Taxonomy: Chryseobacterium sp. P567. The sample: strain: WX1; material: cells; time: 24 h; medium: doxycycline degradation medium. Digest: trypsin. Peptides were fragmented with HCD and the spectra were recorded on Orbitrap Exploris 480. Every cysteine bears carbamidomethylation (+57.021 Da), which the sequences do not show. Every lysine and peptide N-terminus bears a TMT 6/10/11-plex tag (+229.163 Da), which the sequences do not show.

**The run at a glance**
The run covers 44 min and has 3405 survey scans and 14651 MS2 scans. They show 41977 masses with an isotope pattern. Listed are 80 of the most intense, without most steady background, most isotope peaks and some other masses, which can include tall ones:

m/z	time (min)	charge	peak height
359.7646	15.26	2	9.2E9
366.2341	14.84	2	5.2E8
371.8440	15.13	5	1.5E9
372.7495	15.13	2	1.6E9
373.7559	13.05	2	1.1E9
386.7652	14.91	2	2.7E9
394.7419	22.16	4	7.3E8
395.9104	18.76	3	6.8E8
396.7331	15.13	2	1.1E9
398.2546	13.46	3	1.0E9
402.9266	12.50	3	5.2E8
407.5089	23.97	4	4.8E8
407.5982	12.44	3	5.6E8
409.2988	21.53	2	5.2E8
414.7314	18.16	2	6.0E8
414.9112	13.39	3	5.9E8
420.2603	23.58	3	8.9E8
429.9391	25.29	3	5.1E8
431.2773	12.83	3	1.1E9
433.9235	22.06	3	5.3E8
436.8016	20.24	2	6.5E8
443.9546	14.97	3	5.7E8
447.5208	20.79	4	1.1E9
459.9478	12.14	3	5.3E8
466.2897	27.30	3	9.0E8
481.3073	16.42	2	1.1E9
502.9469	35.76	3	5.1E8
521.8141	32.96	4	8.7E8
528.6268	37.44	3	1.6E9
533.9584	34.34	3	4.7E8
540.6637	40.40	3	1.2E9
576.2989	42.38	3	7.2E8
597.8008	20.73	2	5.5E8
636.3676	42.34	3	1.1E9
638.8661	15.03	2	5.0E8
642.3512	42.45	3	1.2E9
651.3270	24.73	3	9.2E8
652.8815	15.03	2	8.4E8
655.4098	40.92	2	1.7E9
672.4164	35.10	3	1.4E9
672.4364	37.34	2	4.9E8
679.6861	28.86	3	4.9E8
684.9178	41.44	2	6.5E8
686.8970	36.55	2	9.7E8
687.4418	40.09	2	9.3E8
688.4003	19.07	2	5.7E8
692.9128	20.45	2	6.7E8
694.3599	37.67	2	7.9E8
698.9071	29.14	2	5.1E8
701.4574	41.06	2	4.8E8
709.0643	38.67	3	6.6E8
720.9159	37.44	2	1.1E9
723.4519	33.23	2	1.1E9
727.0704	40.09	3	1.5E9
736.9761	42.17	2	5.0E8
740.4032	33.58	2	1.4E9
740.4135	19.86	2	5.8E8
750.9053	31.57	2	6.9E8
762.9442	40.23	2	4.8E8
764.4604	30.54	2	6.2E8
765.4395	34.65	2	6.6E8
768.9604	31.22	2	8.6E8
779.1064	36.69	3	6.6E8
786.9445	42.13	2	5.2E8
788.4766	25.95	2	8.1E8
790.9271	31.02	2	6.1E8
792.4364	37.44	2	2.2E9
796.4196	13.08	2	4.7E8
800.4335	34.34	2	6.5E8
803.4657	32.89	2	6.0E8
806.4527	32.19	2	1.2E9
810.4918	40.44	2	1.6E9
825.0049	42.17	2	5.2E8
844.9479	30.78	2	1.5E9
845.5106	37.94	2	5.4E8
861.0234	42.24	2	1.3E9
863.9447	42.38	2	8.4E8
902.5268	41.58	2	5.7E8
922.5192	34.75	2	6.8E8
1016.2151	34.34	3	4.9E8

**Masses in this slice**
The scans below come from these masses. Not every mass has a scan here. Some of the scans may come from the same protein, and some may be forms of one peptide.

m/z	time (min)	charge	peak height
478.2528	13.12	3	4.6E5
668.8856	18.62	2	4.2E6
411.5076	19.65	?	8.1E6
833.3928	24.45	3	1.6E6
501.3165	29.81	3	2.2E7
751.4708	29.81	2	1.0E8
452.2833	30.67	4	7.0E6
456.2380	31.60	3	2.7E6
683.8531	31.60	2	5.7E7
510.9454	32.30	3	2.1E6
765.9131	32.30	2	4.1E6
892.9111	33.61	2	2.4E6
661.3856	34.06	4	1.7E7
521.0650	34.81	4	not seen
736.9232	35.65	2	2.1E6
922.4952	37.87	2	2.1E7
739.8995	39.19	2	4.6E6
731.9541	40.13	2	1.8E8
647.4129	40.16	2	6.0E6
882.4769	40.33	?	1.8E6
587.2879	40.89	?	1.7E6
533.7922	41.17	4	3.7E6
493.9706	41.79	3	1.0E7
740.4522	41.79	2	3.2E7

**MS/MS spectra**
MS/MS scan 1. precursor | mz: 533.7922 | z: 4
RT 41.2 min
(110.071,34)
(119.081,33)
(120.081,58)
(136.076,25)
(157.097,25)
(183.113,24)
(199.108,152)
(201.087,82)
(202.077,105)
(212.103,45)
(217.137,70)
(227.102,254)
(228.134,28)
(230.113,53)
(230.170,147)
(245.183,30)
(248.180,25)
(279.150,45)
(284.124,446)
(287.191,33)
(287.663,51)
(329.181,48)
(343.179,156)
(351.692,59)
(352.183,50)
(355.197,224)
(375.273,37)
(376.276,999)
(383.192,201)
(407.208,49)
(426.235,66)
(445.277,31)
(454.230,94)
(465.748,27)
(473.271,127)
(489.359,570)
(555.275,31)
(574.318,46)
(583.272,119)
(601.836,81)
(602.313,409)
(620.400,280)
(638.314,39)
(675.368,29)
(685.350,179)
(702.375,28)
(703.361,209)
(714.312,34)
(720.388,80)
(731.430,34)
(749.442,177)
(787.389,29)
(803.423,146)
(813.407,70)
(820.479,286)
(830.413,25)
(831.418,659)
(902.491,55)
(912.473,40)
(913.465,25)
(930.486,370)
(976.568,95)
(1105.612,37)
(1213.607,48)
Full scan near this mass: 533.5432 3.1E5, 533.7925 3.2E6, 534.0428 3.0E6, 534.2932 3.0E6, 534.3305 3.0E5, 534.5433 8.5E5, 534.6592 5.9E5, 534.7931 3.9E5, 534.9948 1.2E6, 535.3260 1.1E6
Best match: GWETQVPEGVAEMIK 0.99
Protein: TonB-dependent receptor (EU348_16360, A0A411DQR5, Chryseobacterium indologenes)
Marked peaks: 157.097 is GV internal; 199.108 is PE-CO internal; 201.087 is AE internal; 212.103 is TQ-H2O internal; 227.102 is PE internal; 228.134 is QV internal; 230.113 is TQ internal; 230.170 is intact tag; 245.183 is y(2)++; 284.124 is PEG internal; 287.191 is b(1); 329.181 is TQV internal; 376.276 is y(1); 383.192 is VPEG internal; 426.235 is TQVP internal; 445.277 is a(2); 454.230 is QVPE internal; 473.271 is b(2); 489.359 is y(2); 574.318 is a(3); 583.272 is PEGVAE internal; 601.836 is y(9)++; 602.313 is b(3); 620.400 is y(3); 675.368 is a(4); 685.350 is b(4)-H2O; 703.361 is b(4); 731.430 is y(4)-H2O; 749.442 is y(4); 803.423 is a(5); 813.407 is b(5)-H2O; 820.479 is y(5); 831.418 is b(5); 902.491 is a(6); 912.473 is b(6)-H2O; 913.465 is b(6)-NH3; 930.486 is b(6); 976.568 is y(7); 1105.612 is y(8); 1213.607 is b(9)

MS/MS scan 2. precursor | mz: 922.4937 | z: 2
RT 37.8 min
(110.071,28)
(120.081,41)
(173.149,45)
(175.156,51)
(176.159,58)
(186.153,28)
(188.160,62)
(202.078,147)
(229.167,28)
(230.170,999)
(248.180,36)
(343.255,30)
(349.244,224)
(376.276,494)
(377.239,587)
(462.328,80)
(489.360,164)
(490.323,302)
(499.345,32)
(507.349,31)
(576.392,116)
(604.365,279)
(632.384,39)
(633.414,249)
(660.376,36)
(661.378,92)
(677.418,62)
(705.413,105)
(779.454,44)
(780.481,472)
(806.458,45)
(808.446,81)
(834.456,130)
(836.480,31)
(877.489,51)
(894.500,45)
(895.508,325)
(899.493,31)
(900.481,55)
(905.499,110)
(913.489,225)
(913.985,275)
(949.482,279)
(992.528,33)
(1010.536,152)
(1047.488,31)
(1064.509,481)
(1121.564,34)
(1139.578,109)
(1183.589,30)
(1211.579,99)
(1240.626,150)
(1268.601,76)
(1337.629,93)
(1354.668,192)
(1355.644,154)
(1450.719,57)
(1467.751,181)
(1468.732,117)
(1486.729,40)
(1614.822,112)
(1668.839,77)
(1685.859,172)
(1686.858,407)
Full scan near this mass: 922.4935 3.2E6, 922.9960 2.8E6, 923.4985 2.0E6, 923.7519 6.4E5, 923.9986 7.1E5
Best match: FLNTEDDFGSLK 0.99
Protein: Tail-specific protease (EU348_19075, A0A411DS04, Chryseobacterium indologenes)
Marked peaks: 120.081 is F immonium; 230.170 is intact tag; 349.244 is a(1); 376.276 is y(1); 377.239 is b(1); 462.328 is a(2); 489.360 is y(2); 490.323 is b(2); 576.392 is y(3); 604.365 is b(3); 633.414 is y(4); 677.418 is a(4); 705.413 is b(4); 780.481 is y(5); 806.458 is a(5); 834.456 is b(5); 895.508 is y(6); 913.489 is p-H2O++; 913.985 is p-NH3++; 949.482 is b(6); 992.528 is y(7)-H2O; 1010.536 is y(7); 1047.488 is b(7)-NH3; 1064.509 is b(7); 1121.564 is y(8)-H2O; 1139.578 is y(8); 1183.589 is a(8); 1211.579 is b(8); 1240.626 is y(9); 1268.601 is b(9); 1337.629 is b(10)-H2O; 1354.668 is y(10); 1355.644 is b(10); 1467.751 is y(11)

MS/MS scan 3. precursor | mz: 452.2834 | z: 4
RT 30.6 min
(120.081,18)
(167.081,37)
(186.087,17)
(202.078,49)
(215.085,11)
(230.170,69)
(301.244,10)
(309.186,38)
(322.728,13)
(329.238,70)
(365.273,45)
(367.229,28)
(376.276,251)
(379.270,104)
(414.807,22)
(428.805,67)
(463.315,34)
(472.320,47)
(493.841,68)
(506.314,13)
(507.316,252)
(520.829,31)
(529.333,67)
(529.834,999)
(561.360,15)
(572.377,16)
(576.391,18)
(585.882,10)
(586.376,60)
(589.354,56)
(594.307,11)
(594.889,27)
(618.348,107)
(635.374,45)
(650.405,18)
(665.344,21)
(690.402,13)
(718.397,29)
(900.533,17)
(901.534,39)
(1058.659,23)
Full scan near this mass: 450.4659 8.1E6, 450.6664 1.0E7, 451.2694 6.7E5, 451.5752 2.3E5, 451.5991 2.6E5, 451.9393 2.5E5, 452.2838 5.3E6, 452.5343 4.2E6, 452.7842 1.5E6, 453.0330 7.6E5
Best match: KGIVSDIQMK 0.99
Protein: Tail-specific protease (EU348_19075, A0A411DS04, Chryseobacterium indologenes)
Marked peaks: 230.170 is intact tag; 322.728 is b(2)++; 376.276 is y(1); 379.270 is b(3)++; 428.805 is b(4)++; 463.315 is b(5)-H2O++; 472.320 is b(5)++; 507.316 is y(2); 520.829 is b(6)-H2O++; 529.834 is b(6)++; 586.376 is b(7)++; 618.348 is y(3)-NH3; 635.374 is y(3); 650.405 is b(8)++; 1058.659 is b(6)

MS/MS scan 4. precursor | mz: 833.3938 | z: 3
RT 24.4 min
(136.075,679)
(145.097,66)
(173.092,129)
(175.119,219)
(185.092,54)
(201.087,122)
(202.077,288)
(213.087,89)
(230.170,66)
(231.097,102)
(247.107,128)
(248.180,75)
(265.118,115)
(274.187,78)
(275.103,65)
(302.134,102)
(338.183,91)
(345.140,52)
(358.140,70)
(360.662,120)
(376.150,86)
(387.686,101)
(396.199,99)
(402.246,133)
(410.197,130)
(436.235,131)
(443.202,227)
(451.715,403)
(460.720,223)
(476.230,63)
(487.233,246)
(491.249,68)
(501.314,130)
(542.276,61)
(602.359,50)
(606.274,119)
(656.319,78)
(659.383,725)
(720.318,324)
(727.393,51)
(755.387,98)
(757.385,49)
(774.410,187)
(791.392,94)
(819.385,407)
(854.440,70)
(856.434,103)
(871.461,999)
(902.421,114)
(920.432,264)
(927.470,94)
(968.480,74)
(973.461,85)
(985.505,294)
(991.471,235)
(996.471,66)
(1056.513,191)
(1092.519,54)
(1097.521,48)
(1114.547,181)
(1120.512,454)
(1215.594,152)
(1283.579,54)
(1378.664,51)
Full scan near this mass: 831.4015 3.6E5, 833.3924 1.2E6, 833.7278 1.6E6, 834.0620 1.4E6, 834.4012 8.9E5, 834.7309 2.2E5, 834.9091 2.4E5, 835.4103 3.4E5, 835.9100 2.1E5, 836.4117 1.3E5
Best match: NM[Oxidation]DNVTAEYTENPDGTVQVR 0.99
Protein: Outer membrane lipoprotein Blc (EU348_16600, A0A411DQS0, Chryseobacterium indologenes)
Marked peaks: 136.075 is Y immonium; 145.097 is TA-CO internal; 173.092 is TA internal; 175.119 is y(1); 185.092 is PD-CO internal; 201.087 is AE internal; 213.087 is PD internal; 230.170 is intact tag; 231.097 is TE internal; 247.107 is YT-H2O internal; 265.118 is YT internal; 274.187 is y(2); 302.134 is TAE internal; 345.140 is TEN internal; 402.246 is y(3); 436.235 is y(8)++; 491.249 is b(2); 501.314 is y(4); 542.276 is b(3)-CH4SO; 602.359 is y(5); 606.274 is b(3); 656.319 is b(4)-CH4SO; 659.383 is y(6); 720.318 is b(4); 755.387 is b(5)-CH4SO; 757.385 is y(7)-NH3; 774.410 is y(7); 791.392 is a(5); 819.385 is b(5); 854.440 is y(8)-NH3; 856.434 is b(6)-CH4SO; 871.461 is y(8); 902.421 is b(6)-H2O; 920.432 is b(6); 927.470 is b(7)-CH4SO; 968.480 is y(9)-NH3; 973.461 is b(7)-H2O; 985.505 is y(9); 991.471 is b(7); 1056.513 is b(8)-CH4SO; 1092.519 is a(8); 1097.521 is y(10)-NH3; 1114.547 is y(10); 1120.512 is b(8); 1215.594 is y(11); 1283.579 is b(9); 1378.664 is y(12)

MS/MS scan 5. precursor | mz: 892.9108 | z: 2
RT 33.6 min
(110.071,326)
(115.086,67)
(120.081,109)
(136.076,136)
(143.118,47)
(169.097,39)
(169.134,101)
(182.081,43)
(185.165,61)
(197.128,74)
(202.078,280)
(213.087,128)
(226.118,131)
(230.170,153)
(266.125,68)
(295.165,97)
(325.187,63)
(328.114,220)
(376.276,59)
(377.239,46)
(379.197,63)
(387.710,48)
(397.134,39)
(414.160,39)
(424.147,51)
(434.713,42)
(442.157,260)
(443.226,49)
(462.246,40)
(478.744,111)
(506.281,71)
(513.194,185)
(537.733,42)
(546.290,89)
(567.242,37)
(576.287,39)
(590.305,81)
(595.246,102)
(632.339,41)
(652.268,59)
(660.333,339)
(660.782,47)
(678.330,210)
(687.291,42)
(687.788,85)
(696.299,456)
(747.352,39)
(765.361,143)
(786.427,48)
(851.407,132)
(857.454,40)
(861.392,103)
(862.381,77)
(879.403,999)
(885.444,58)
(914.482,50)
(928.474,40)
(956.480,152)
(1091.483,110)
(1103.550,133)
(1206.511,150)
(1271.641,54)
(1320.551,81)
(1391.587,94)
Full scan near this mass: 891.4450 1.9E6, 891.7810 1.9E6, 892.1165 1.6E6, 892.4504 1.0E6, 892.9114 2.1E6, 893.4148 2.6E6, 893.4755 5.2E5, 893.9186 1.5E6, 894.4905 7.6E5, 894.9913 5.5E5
Best match: FEGDSNPDDNAVLY 0.99
Protein: Phosphoribosylpyrophosphate synthetase (EU348_19715, A0A411DSE5, Chryseobacterium indologenes)
Marked peaks: 120.081 is F immonium; 136.076 is Y immonium; 182.081 is y(1); 230.170 is intact tag; 295.165 is y(2); 328.114 is PDD internal; 377.239 is b(1); 414.160 is DSNP internal; 442.157 is NPDD internal; 506.281 is b(2); 513.194 is PDDNA internal; 678.330 is b(4); 747.352 is b(5)-H2O; 765.361 is b(5); 851.407 is a(6); 861.392 is b(6)-H2O; 862.381 is b(6)-NH3; 879.403 is b(6); 1091.483 is b(8); 1206.511 is b(9); 1320.551 is b(10); 1391.587 is b(11)

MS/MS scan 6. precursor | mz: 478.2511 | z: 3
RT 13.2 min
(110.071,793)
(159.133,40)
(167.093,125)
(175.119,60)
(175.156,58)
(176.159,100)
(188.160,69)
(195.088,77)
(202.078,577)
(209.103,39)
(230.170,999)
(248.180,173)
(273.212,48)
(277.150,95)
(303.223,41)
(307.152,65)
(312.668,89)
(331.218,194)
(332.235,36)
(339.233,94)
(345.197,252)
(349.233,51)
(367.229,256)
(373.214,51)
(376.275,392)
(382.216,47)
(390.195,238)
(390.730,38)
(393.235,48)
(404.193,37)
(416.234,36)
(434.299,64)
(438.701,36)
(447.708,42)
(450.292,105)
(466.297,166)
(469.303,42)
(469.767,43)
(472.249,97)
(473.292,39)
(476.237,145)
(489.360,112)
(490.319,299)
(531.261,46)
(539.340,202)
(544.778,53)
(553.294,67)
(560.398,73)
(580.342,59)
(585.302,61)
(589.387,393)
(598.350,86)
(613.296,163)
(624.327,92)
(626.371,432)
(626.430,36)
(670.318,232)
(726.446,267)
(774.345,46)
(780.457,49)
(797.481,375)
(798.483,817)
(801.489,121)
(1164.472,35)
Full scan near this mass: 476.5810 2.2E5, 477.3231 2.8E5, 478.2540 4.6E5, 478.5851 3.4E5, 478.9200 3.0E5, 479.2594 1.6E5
Best match: N[Deamidated]MHGHSYK 0.99
Protein: 6-carboxy-5,6,7,8-tetrahydropterin synthase (EG352_10965, A0A5R9PNX5, Chryseobacterium indologenes)
Marked peaks: 110.071 is H immonium; 230.170 is intact tag; 307.152 is b(3)++; 345.197 is b(1); 373.214 is y(4)-H2O++; 376.275 is y(1); 382.216 is y(4)++; 404.193 is b(5)++; 438.701 is b(6)-H2O++; 447.708 is b(6)++; 472.249 is p-H2O+++; 476.237 is b(2); 539.340 is y(2); 544.778 is y(7)++; 585.302 is a(3); 613.296 is b(3); 626.371 is y(3); 670.318 is b(4)

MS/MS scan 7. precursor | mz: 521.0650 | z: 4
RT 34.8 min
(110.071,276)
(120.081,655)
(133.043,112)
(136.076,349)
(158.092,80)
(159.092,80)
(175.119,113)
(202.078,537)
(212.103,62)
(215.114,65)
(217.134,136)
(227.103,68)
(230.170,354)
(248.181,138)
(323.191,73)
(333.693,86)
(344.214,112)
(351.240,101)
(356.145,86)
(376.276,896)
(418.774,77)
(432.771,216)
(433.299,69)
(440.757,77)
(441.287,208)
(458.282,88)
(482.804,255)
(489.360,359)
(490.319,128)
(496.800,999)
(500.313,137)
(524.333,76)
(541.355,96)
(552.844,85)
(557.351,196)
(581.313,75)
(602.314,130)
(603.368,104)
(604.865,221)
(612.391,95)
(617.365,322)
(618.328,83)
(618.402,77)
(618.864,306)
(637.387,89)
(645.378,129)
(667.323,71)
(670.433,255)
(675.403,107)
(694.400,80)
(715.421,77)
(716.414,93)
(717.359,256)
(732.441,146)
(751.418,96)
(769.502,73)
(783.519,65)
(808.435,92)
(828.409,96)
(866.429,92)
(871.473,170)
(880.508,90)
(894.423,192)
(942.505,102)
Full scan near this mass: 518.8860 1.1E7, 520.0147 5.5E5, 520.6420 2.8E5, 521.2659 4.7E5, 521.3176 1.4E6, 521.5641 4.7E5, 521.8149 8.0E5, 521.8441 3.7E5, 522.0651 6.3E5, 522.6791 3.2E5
Best match: KNYQPFLNELK 0.98
Protein: Diacylglycerol kinase (EU348_09090, A0A411DU42, Chryseobacterium indologenes)
Marked peaks: 120.081 is F immonium; 136.076 is Y immonium; 230.170 is intact tag; 351.240 is b(2)++; 376.276 is y(1); 432.771 is b(3)++; 489.360 is y(2); 496.800 is b(4)++; 618.402 is y(3); 618.864 is b(6)++; 675.403 is b(7)++; 715.421 is y(4)-NH3; 732.441 is y(4)

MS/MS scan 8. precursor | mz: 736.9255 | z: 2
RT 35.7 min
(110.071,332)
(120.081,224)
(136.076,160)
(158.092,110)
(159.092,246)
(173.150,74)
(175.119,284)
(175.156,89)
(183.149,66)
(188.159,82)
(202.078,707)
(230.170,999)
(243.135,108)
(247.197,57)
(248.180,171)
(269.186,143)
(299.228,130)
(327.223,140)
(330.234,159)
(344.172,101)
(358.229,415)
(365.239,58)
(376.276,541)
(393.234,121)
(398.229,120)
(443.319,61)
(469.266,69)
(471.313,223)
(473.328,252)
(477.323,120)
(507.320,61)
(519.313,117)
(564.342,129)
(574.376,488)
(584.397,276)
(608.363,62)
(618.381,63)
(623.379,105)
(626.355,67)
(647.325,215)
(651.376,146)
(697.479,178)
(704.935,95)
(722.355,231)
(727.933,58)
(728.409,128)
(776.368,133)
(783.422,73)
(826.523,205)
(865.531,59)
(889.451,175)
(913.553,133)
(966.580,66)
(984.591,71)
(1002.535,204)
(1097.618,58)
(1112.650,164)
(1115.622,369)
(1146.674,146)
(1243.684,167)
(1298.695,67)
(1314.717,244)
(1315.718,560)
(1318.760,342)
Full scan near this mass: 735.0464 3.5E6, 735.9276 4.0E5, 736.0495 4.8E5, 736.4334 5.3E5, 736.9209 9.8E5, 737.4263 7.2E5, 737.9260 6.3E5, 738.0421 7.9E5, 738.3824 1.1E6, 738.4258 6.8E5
Best match: QLLLESAQWR 0.99
Protein: Tail-specific protease (EU348_19075, A0A411DS04, Chryseobacterium indologenes)
Marked peaks: 158.092 is y(1)-NH3; 159.092 is W immonium; 175.119 is y(1); 230.170 is intact tag; 330.234 is a(1); 344.172 is y(2)-NH3; 358.229 is b(1); 443.319 is a(2); 471.313 is b(2); 584.397 is b(3); 647.325 is y(5); 697.479 is b(4); 728.409 is p-NH3++; 776.368 is y(6); 826.523 is b(5); 889.451 is y(7); 913.553 is b(6); 966.580 is b(7)-H2O; 984.591 is b(7); 1002.535 is y(8); 1097.618 is y(9)-H2O; 1112.650 is b(8); 1115.622 is y(9)

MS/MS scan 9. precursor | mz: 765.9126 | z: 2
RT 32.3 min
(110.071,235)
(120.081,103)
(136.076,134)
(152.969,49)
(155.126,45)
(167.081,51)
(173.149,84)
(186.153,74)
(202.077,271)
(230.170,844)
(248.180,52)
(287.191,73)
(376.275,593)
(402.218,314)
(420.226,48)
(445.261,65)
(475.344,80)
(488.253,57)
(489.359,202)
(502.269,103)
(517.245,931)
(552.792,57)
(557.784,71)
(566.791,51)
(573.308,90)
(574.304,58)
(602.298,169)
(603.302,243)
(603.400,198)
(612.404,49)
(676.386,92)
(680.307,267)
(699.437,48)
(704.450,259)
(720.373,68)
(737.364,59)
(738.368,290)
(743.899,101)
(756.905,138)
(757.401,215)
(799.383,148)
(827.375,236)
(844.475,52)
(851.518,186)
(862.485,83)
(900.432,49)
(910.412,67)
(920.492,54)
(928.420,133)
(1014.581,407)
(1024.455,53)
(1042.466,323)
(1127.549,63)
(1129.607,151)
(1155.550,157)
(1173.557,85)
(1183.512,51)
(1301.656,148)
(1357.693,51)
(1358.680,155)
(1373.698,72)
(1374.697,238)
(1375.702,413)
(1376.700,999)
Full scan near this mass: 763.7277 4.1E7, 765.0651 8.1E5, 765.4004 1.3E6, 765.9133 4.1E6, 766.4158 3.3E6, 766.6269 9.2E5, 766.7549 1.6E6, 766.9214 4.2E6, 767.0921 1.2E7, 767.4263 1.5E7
Best match: GDDYFTNLK 0.99
Protein: Carboxypeptidase regulatory-like domain-containing protein (EU348_19795, A0A411DSG3, Chryseobacterium indologenes)
Marked peaks: 120.081 is F immonium; 136.076 is Y immonium; 230.170 is intact tag; 287.191 is b(1); 376.275 is y(1); 402.218 is b(2); 489.359 is y(2); 517.245 is b(3); 603.400 is y(3); 680.307 is b(4); 704.450 is y(4); 756.905 is p-H2O++; 757.401 is p-NH3++; 799.383 is a(5); 827.375 is b(5); 851.518 is y(5); 900.432 is a(6); 910.412 is b(6)-H2O; 928.420 is b(6); 1014.581 is y(6); 1024.455 is b(7)-H2O; 1042.466 is b(7); 1127.549 is a(8); 1129.607 is y(7); 1155.550 is b(8)

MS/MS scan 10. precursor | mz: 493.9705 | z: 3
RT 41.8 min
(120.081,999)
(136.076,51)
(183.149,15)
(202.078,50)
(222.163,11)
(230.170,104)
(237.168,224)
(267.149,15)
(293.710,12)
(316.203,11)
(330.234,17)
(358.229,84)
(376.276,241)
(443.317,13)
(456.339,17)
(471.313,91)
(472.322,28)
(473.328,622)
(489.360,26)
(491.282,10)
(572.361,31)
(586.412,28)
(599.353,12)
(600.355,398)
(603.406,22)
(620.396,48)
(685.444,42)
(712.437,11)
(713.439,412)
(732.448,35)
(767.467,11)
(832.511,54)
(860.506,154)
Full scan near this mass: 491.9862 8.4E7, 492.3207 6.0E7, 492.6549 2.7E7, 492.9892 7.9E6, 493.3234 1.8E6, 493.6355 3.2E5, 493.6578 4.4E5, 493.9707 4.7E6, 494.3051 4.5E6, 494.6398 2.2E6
Best match: QIELFFPK 0.99
Protein: Outer membrane lipoprotein carrier protein LolA (EU348_12885, A0A411DNT0, Chryseobacterium indologenes)
Marked peaks: 120.081 is F immonium; 230.170 is intact tag; 237.168 is y(2)++; 330.234 is a(1); 358.229 is b(1); 376.276 is y(1); 443.317 is a(2); 471.313 is b(2); 473.328 is y(2); 572.361 is a(3); 600.355 is b(3); 620.396 is y(3); 685.444 is a(4); 713.439 is b(4); 767.467 is y(4); 832.511 is a(5); 860.506 is b(5)

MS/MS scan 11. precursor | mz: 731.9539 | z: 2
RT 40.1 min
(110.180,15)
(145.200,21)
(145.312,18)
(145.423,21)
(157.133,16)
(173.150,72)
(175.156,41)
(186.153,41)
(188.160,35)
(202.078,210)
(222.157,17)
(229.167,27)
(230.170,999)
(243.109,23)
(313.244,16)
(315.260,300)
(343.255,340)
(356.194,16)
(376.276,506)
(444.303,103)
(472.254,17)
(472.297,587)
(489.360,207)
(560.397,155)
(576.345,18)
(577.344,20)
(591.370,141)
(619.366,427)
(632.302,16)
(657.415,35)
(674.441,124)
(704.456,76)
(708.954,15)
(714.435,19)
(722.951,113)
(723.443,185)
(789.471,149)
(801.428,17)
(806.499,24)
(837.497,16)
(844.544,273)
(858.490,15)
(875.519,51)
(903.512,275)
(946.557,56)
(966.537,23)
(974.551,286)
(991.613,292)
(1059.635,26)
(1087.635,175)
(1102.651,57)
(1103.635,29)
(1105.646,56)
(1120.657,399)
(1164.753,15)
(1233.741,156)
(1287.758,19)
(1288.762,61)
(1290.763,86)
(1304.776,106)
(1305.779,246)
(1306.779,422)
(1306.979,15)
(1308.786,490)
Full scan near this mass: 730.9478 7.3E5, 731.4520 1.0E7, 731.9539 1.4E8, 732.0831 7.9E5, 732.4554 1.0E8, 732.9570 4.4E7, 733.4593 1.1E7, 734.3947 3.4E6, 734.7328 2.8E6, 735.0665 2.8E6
Best match: IEFLGNALK 0.99
Protein: ribonucleoside-diphosphate reductase (EG352_10485, A0A5R9PML1, Chryseobacterium indologenes)
Marked peaks: 230.170 is intact tag; 243.109 is GNA internal; 315.260 is a(1); 343.255 is b(1); 356.194 is LGNA internal; 376.276 is y(1); 444.303 is a(2); 472.297 is b(2); 489.360 is y(2); 560.397 is y(3); 591.370 is a(3); 619.366 is b(3); 657.415 is y(4)-NH3; 674.441 is y(4); 714.435 is b(4)-H2O; 722.951 is p-H2O++; 723.443 is p-NH3++; 789.471 is b(5); 844.544 is y(6); 875.519 is a(6); 903.512 is b(6); 946.557 is a(7); 974.551 is b(7); 991.613 is y(7); 1059.635 is a(8); 1087.635 is b(8); 1102.651 is y(8)-H2O; 1103.635 is y(8)-NH3; 1120.657 is y(8)

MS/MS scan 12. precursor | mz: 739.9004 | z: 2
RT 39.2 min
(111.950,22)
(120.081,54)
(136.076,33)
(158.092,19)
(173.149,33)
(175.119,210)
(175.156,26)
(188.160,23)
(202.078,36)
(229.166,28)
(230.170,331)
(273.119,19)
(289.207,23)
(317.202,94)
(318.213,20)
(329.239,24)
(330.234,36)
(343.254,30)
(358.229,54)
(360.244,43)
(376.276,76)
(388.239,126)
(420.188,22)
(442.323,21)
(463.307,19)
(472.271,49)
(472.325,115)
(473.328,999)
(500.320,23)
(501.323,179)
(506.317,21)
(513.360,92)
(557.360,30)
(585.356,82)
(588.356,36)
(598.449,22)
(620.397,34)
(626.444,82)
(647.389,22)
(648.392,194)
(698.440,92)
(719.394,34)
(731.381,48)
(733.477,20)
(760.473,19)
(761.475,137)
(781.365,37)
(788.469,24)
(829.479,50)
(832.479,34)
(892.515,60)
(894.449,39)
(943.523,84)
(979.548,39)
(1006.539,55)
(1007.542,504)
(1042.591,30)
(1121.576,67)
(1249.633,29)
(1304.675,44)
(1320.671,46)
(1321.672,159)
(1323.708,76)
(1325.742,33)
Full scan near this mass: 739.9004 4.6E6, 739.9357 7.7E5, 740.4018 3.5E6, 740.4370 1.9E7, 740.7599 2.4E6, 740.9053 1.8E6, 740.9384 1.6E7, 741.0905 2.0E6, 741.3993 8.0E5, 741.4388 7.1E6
Best match: QNLIMNVFDR 0.99
Protein: Gliding motility-associated C-terminal domain-containing protein (EU348_14930, A0A411DPU5, Chryseobacterium indologenes)
Marked peaks: 120.081 is F immonium; 158.092 is y(1)-NH3; 175.119 is y(1); 230.170 is intact tag; 273.119 is y(2)-NH3; 330.234 is a(1); 358.229 is b(1); 420.188 is y(3)-NH3; 472.271 is b(2); 557.360 is a(3); 585.356 is b(3); 698.440 is b(4); 781.365 is y(6); 829.479 is b(5); 894.449 is y(7); 943.523 is b(6); 1007.542 is y(8); 1042.591 is b(7); 1121.576 is y(9); 1304.675 is b(9)
Probably mixed in: SALFLMDPK (2+), giving 376.276 is y(1); 388.239 is b(2); 473.328 is y(2); 501.323 is b(3); 588.356 is y(3); 648.392 is b(4); 719.394 is y(4); 761.475 is b(5); 832.479 is y(5); 892.515 is b(6); 979.548 is y(6)

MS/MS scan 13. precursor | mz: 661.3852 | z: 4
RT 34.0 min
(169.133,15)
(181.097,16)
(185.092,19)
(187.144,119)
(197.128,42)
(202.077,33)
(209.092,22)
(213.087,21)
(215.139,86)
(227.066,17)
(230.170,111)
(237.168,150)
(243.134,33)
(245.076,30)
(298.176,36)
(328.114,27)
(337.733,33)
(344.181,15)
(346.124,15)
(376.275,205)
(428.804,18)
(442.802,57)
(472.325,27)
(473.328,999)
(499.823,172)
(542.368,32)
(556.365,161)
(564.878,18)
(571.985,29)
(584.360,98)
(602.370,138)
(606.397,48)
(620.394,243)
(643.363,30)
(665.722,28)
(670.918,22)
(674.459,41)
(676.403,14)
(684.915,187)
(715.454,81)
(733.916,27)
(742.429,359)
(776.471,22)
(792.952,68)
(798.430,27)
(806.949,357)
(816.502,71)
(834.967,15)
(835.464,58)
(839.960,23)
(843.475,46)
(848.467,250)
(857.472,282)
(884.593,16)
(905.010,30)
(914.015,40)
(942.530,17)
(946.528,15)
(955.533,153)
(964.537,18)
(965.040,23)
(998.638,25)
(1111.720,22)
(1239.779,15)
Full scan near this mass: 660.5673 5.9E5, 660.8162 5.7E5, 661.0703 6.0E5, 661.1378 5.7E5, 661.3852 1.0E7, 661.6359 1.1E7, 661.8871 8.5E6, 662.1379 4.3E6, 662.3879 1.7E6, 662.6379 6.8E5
Best match: SKPINLQEDETLTLEPK 0.99
Protein: Tail-specific protease (EU348_19075, A0A411DS04, Chryseobacterium indologenes)
Marked peaks: 187.144 is TL-CO internal; 197.128 is TL-H2O internal; 215.139 is TL internal; 227.066 is ED-H2O internal; 230.170 is intact tag; 237.168 is y(2)++; 243.134 is LE internal; 245.076 is ED internal; 328.114 is DET-H2O internal; 337.733 is b(2)++; 344.181 is ETL internal; 346.124 is DET internal; 376.275 is y(1); 442.802 is b(4)++; 473.328 is y(2); 499.823 is b(5)++; 556.365 is b(6)++; 584.360 is y(3)-H2O; 602.370 is y(3); 620.394 is b(7)++; 674.459 is b(2); 676.403 is b(8)-NH3++; 684.915 is b(8)++; 715.454 is y(4); 733.916 is b(9)-NH3++; 742.429 is b(9)++; 798.430 is b(10)-NH3++; 806.949 is b(10)++; 816.502 is y(5); 848.467 is b(11)-H2O++; 857.472 is b(11)++; 884.593 is b(4); 905.010 is b(12)-H2O++; 914.015 is b(12)++; 955.533 is b(13)-H2O++; 964.537 is b(13)++; 965.040 is b(13)++ iso1; 998.638 is b(5); 1111.720 is b(6); 1239.779 is b(7)

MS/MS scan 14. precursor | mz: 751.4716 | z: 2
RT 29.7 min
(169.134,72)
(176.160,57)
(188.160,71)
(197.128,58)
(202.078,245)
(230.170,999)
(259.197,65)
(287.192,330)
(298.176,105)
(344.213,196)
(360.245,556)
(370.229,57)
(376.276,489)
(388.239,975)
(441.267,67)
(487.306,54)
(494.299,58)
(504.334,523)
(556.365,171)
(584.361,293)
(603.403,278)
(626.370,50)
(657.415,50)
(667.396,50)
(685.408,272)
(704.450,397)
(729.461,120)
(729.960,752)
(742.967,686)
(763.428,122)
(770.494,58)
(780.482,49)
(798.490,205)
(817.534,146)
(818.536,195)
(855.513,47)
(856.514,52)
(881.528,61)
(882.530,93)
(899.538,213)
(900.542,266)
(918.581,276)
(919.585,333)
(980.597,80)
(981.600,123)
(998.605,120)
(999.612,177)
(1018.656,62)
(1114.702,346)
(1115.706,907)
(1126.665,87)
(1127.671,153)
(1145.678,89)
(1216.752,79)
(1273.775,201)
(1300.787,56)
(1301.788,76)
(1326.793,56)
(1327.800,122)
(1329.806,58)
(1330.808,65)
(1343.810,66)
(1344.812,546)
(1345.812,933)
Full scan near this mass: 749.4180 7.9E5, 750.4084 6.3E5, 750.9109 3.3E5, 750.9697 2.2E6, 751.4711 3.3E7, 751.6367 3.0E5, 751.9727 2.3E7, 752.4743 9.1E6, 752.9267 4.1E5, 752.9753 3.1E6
Best match: GTPVTLTVQK 0.99
Protein: Tail-specific protease (EU348_19075, A0A411DS04, Chryseobacterium indologenes)
Marked peaks: 169.134 is PV-CO internal; 197.128 is PV internal; 230.170 is intact tag; 259.197 is a(1); 287.192 is b(1); 298.176 is TPV internal; 360.245 is a(2); 370.229 is b(2)-H2O; 376.276 is y(1); 388.239 is b(2); 487.306 is y(2)-NH3; 504.334 is y(2); 556.365 is a(4); 584.361 is b(4); 603.403 is y(3); 657.415 is a(5); 667.396 is b(5)-H2O; 685.408 is b(5); 704.450 is y(4); 770.494 is a(6); 780.482 is b(6)-H2O; 798.490 is b(6); 817.534 is y(5); 881.528 is b(7)-H2O; 899.538 is b(7); 918.581 is y(6); 980.597 is b(8)-H2O; 998.605 is b(8); 1114.702 is y(8); 1126.665 is b(9)

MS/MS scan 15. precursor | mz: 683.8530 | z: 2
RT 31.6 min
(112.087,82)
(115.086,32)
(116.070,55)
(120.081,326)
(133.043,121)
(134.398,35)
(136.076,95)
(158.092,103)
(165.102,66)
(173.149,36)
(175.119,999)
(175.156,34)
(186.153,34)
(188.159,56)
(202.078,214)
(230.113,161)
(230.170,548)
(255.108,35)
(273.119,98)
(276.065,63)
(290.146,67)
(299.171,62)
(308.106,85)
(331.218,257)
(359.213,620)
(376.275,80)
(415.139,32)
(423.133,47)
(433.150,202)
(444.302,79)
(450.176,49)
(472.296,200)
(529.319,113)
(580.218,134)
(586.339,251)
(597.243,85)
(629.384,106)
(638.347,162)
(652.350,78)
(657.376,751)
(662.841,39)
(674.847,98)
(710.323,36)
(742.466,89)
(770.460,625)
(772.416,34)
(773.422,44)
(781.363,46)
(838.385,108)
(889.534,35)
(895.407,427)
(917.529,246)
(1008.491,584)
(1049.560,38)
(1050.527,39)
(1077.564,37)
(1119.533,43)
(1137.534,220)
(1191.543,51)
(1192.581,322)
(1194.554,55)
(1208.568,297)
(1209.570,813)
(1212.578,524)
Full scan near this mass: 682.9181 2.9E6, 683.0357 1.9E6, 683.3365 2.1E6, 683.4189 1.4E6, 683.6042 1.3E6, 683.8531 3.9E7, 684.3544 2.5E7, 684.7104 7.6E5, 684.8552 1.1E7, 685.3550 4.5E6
Best match: ELGGAIFCDR 0.99
Protein: DUF4256 domain-containing protein (EG352_03270, A0AAD0YRB3, Chryseobacterium indologenes)
Marked peaks: 112.087 is R-NH3 immonium; 120.081 is F immonium; 133.043 is C(cam) immonium; 158.092 is y(1)-NH3; 175.119 is y(1); 230.170 is intact tag; 273.119 is y(2)-NH3; 276.065 is CD internal; 290.146 is y(2); 299.171 is LGGA internal; 308.106 is FC internal; 331.218 is a(1); 359.213 is b(1); 423.133 is FCD internal; 433.150 is y(3)-NH3; 444.302 is a(2); 450.176 is y(3); 472.296 is b(2); 529.319 is b(3); 580.218 is y(4)-NH3; 586.339 is b(4); 597.243 is y(4); 629.384 is a(5); 657.376 is b(5); 674.847 is p-H2O++; 710.323 is y(5); 742.466 is a(6); 770.460 is b(6); 781.363 is y(6); 838.385 is y(7); 889.534 is a(7); 895.407 is y(8); 917.529 is b(7); 1008.491 is y(9); 1049.560 is a(8); 1077.564 is b(8); 1192.581 is b(9)

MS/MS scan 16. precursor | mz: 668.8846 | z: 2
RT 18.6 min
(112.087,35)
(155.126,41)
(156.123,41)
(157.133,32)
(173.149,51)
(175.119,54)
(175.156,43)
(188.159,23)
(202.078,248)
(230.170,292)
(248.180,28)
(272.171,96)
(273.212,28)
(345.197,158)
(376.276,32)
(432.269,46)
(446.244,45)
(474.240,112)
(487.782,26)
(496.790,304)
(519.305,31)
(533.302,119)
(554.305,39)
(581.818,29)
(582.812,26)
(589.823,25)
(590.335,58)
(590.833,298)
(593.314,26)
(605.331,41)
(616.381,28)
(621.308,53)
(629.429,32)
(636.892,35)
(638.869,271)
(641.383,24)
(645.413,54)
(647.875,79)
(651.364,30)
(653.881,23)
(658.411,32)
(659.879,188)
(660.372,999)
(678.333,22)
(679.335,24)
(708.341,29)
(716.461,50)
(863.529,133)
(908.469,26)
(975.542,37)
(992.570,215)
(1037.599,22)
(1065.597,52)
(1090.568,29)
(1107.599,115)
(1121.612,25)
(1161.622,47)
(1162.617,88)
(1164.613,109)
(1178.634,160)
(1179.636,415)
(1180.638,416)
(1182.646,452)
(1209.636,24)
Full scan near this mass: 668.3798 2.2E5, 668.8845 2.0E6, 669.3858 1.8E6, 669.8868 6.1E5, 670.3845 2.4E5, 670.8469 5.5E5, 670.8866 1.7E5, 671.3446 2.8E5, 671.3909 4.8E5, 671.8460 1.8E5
Best match: DEFSKPR 0.99
Protein: DUF6438 domain-containing protein (EU348_16910, A0A411DQY4, Chryseobacterium indologenes)
Marked peaks: 112.087 is R-NH3 immonium; 175.119 is y(1); 230.170 is intact tag; 272.171 is y(2); 345.197 is b(1); 432.269 is y(5)++; 446.244 is a(2); 474.240 is b(2); 487.782 is y(6)-H2O++; 496.790 is y(6)++; 533.302 is b(5)++; 593.314 is a(3); 621.308 is b(3); 629.429 is y(3); 659.879 is p-H2O++; 660.372 is p-NH3++; 708.341 is b(4); 716.461 is y(4); 863.529 is y(5); 975.542 is y(6)-NH3; 992.570 is y(6); 1037.599 is a(5); 1065.597 is b(5)

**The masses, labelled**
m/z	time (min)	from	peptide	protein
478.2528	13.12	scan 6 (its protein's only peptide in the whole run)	N[Deamidated]MHGHSYK	6-carboxy-5,6,7,8-tetrahydropterin synthase (A0A5R9PNX5) (rests on one peptide)
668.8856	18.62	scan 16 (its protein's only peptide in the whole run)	DEFSKPR	DUF6438 domain-containing protein (A0A411DQY4) (rests on one peptide)
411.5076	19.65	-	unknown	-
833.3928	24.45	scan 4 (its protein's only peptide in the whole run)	NM[Oxidation]DNVTAEYTENPDGTVQVR	Outer membrane lipoprotein Blc (A0A411DQS0) (rests on one peptide)
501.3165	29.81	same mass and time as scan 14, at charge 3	GTPVTLTVQK	Tail-specific protease (A0A411DS04)
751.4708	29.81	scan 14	GTPVTLTVQK	Tail-specific protease (A0A411DS04)
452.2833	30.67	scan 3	KGIVSDIQMK	Tail-specific protease (A0A411DS04)
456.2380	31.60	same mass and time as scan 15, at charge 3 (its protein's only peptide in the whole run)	ELGGAIFCDR	DUF4256 domain-containing protein (A0AAD0YRB3) (rests on one peptide)
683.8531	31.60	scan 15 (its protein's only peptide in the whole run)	ELGGAIFCDR	DUF4256 domain-containing protein (A0AAD0YRB3) (rests on one peptide)
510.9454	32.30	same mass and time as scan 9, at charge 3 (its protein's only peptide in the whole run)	GDDYFTNLK	Carboxypeptidase regulatory-like domain-containing protein (A0A411DSG3) (rests on one peptide)
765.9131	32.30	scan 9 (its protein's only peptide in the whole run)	GDDYFTNLK	Carboxypeptidase regulatory-like domain-containing protein (A0A411DSG3) (rests on one peptide)
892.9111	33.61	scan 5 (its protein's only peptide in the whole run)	FEGDSNPDDNAVLY	Phosphoribosylpyrophosphate synthetase (A0A411DSE5) (rests on one peptide)
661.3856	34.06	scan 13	SKPINLQEDETLTLEPK	Tail-specific protease (A0A411DS04)
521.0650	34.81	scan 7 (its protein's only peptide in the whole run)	KNYQPFLNELK	Diacylglycerol kinase (A0A411DU42) (rests on one peptide)
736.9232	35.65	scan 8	QLLLESAQWR	Tail-specific protease (A0A411DS04)
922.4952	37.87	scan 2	FLNTEDDFGSLK	Tail-specific protease (A0A411DS04)
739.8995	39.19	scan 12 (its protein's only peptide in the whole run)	QNLIMNVFDR	Gliding motility-associated C-terminal domain-containing protein (A0A411DPU5) (rests on one peptide)
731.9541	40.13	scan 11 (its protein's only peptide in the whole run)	IEFLGNALK	ribonucleoside-diphosphate reductase (A0A5R9PML1) (rests on one peptide)
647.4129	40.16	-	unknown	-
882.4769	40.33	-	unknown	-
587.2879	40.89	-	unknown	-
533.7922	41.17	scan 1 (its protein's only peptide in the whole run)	GWETQVPEGVAEMIK	TonB-dependent receptor (A0A411DQR5) (rests on one peptide)
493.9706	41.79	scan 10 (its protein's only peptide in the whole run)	QIELFFPK	Outer membrane lipoprotein carrier protein LolA (A0A411DNT0) (rests on one peptide)
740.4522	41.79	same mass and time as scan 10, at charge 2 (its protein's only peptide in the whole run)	QIELFFPK	Outer membrane lipoprotein carrier protein LolA (A0A411DNT0) (rests on one peptide)

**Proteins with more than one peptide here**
- Scans 2, 3, 8, 13 and 14: 5 peptides of Tail-specific protease (EU348_19075, A0A411DS04, Chryseobacterium indologenes). These scans cover residues 127-143, 336-345, 521-532, 549-558 and 611-620 of its 709 residues.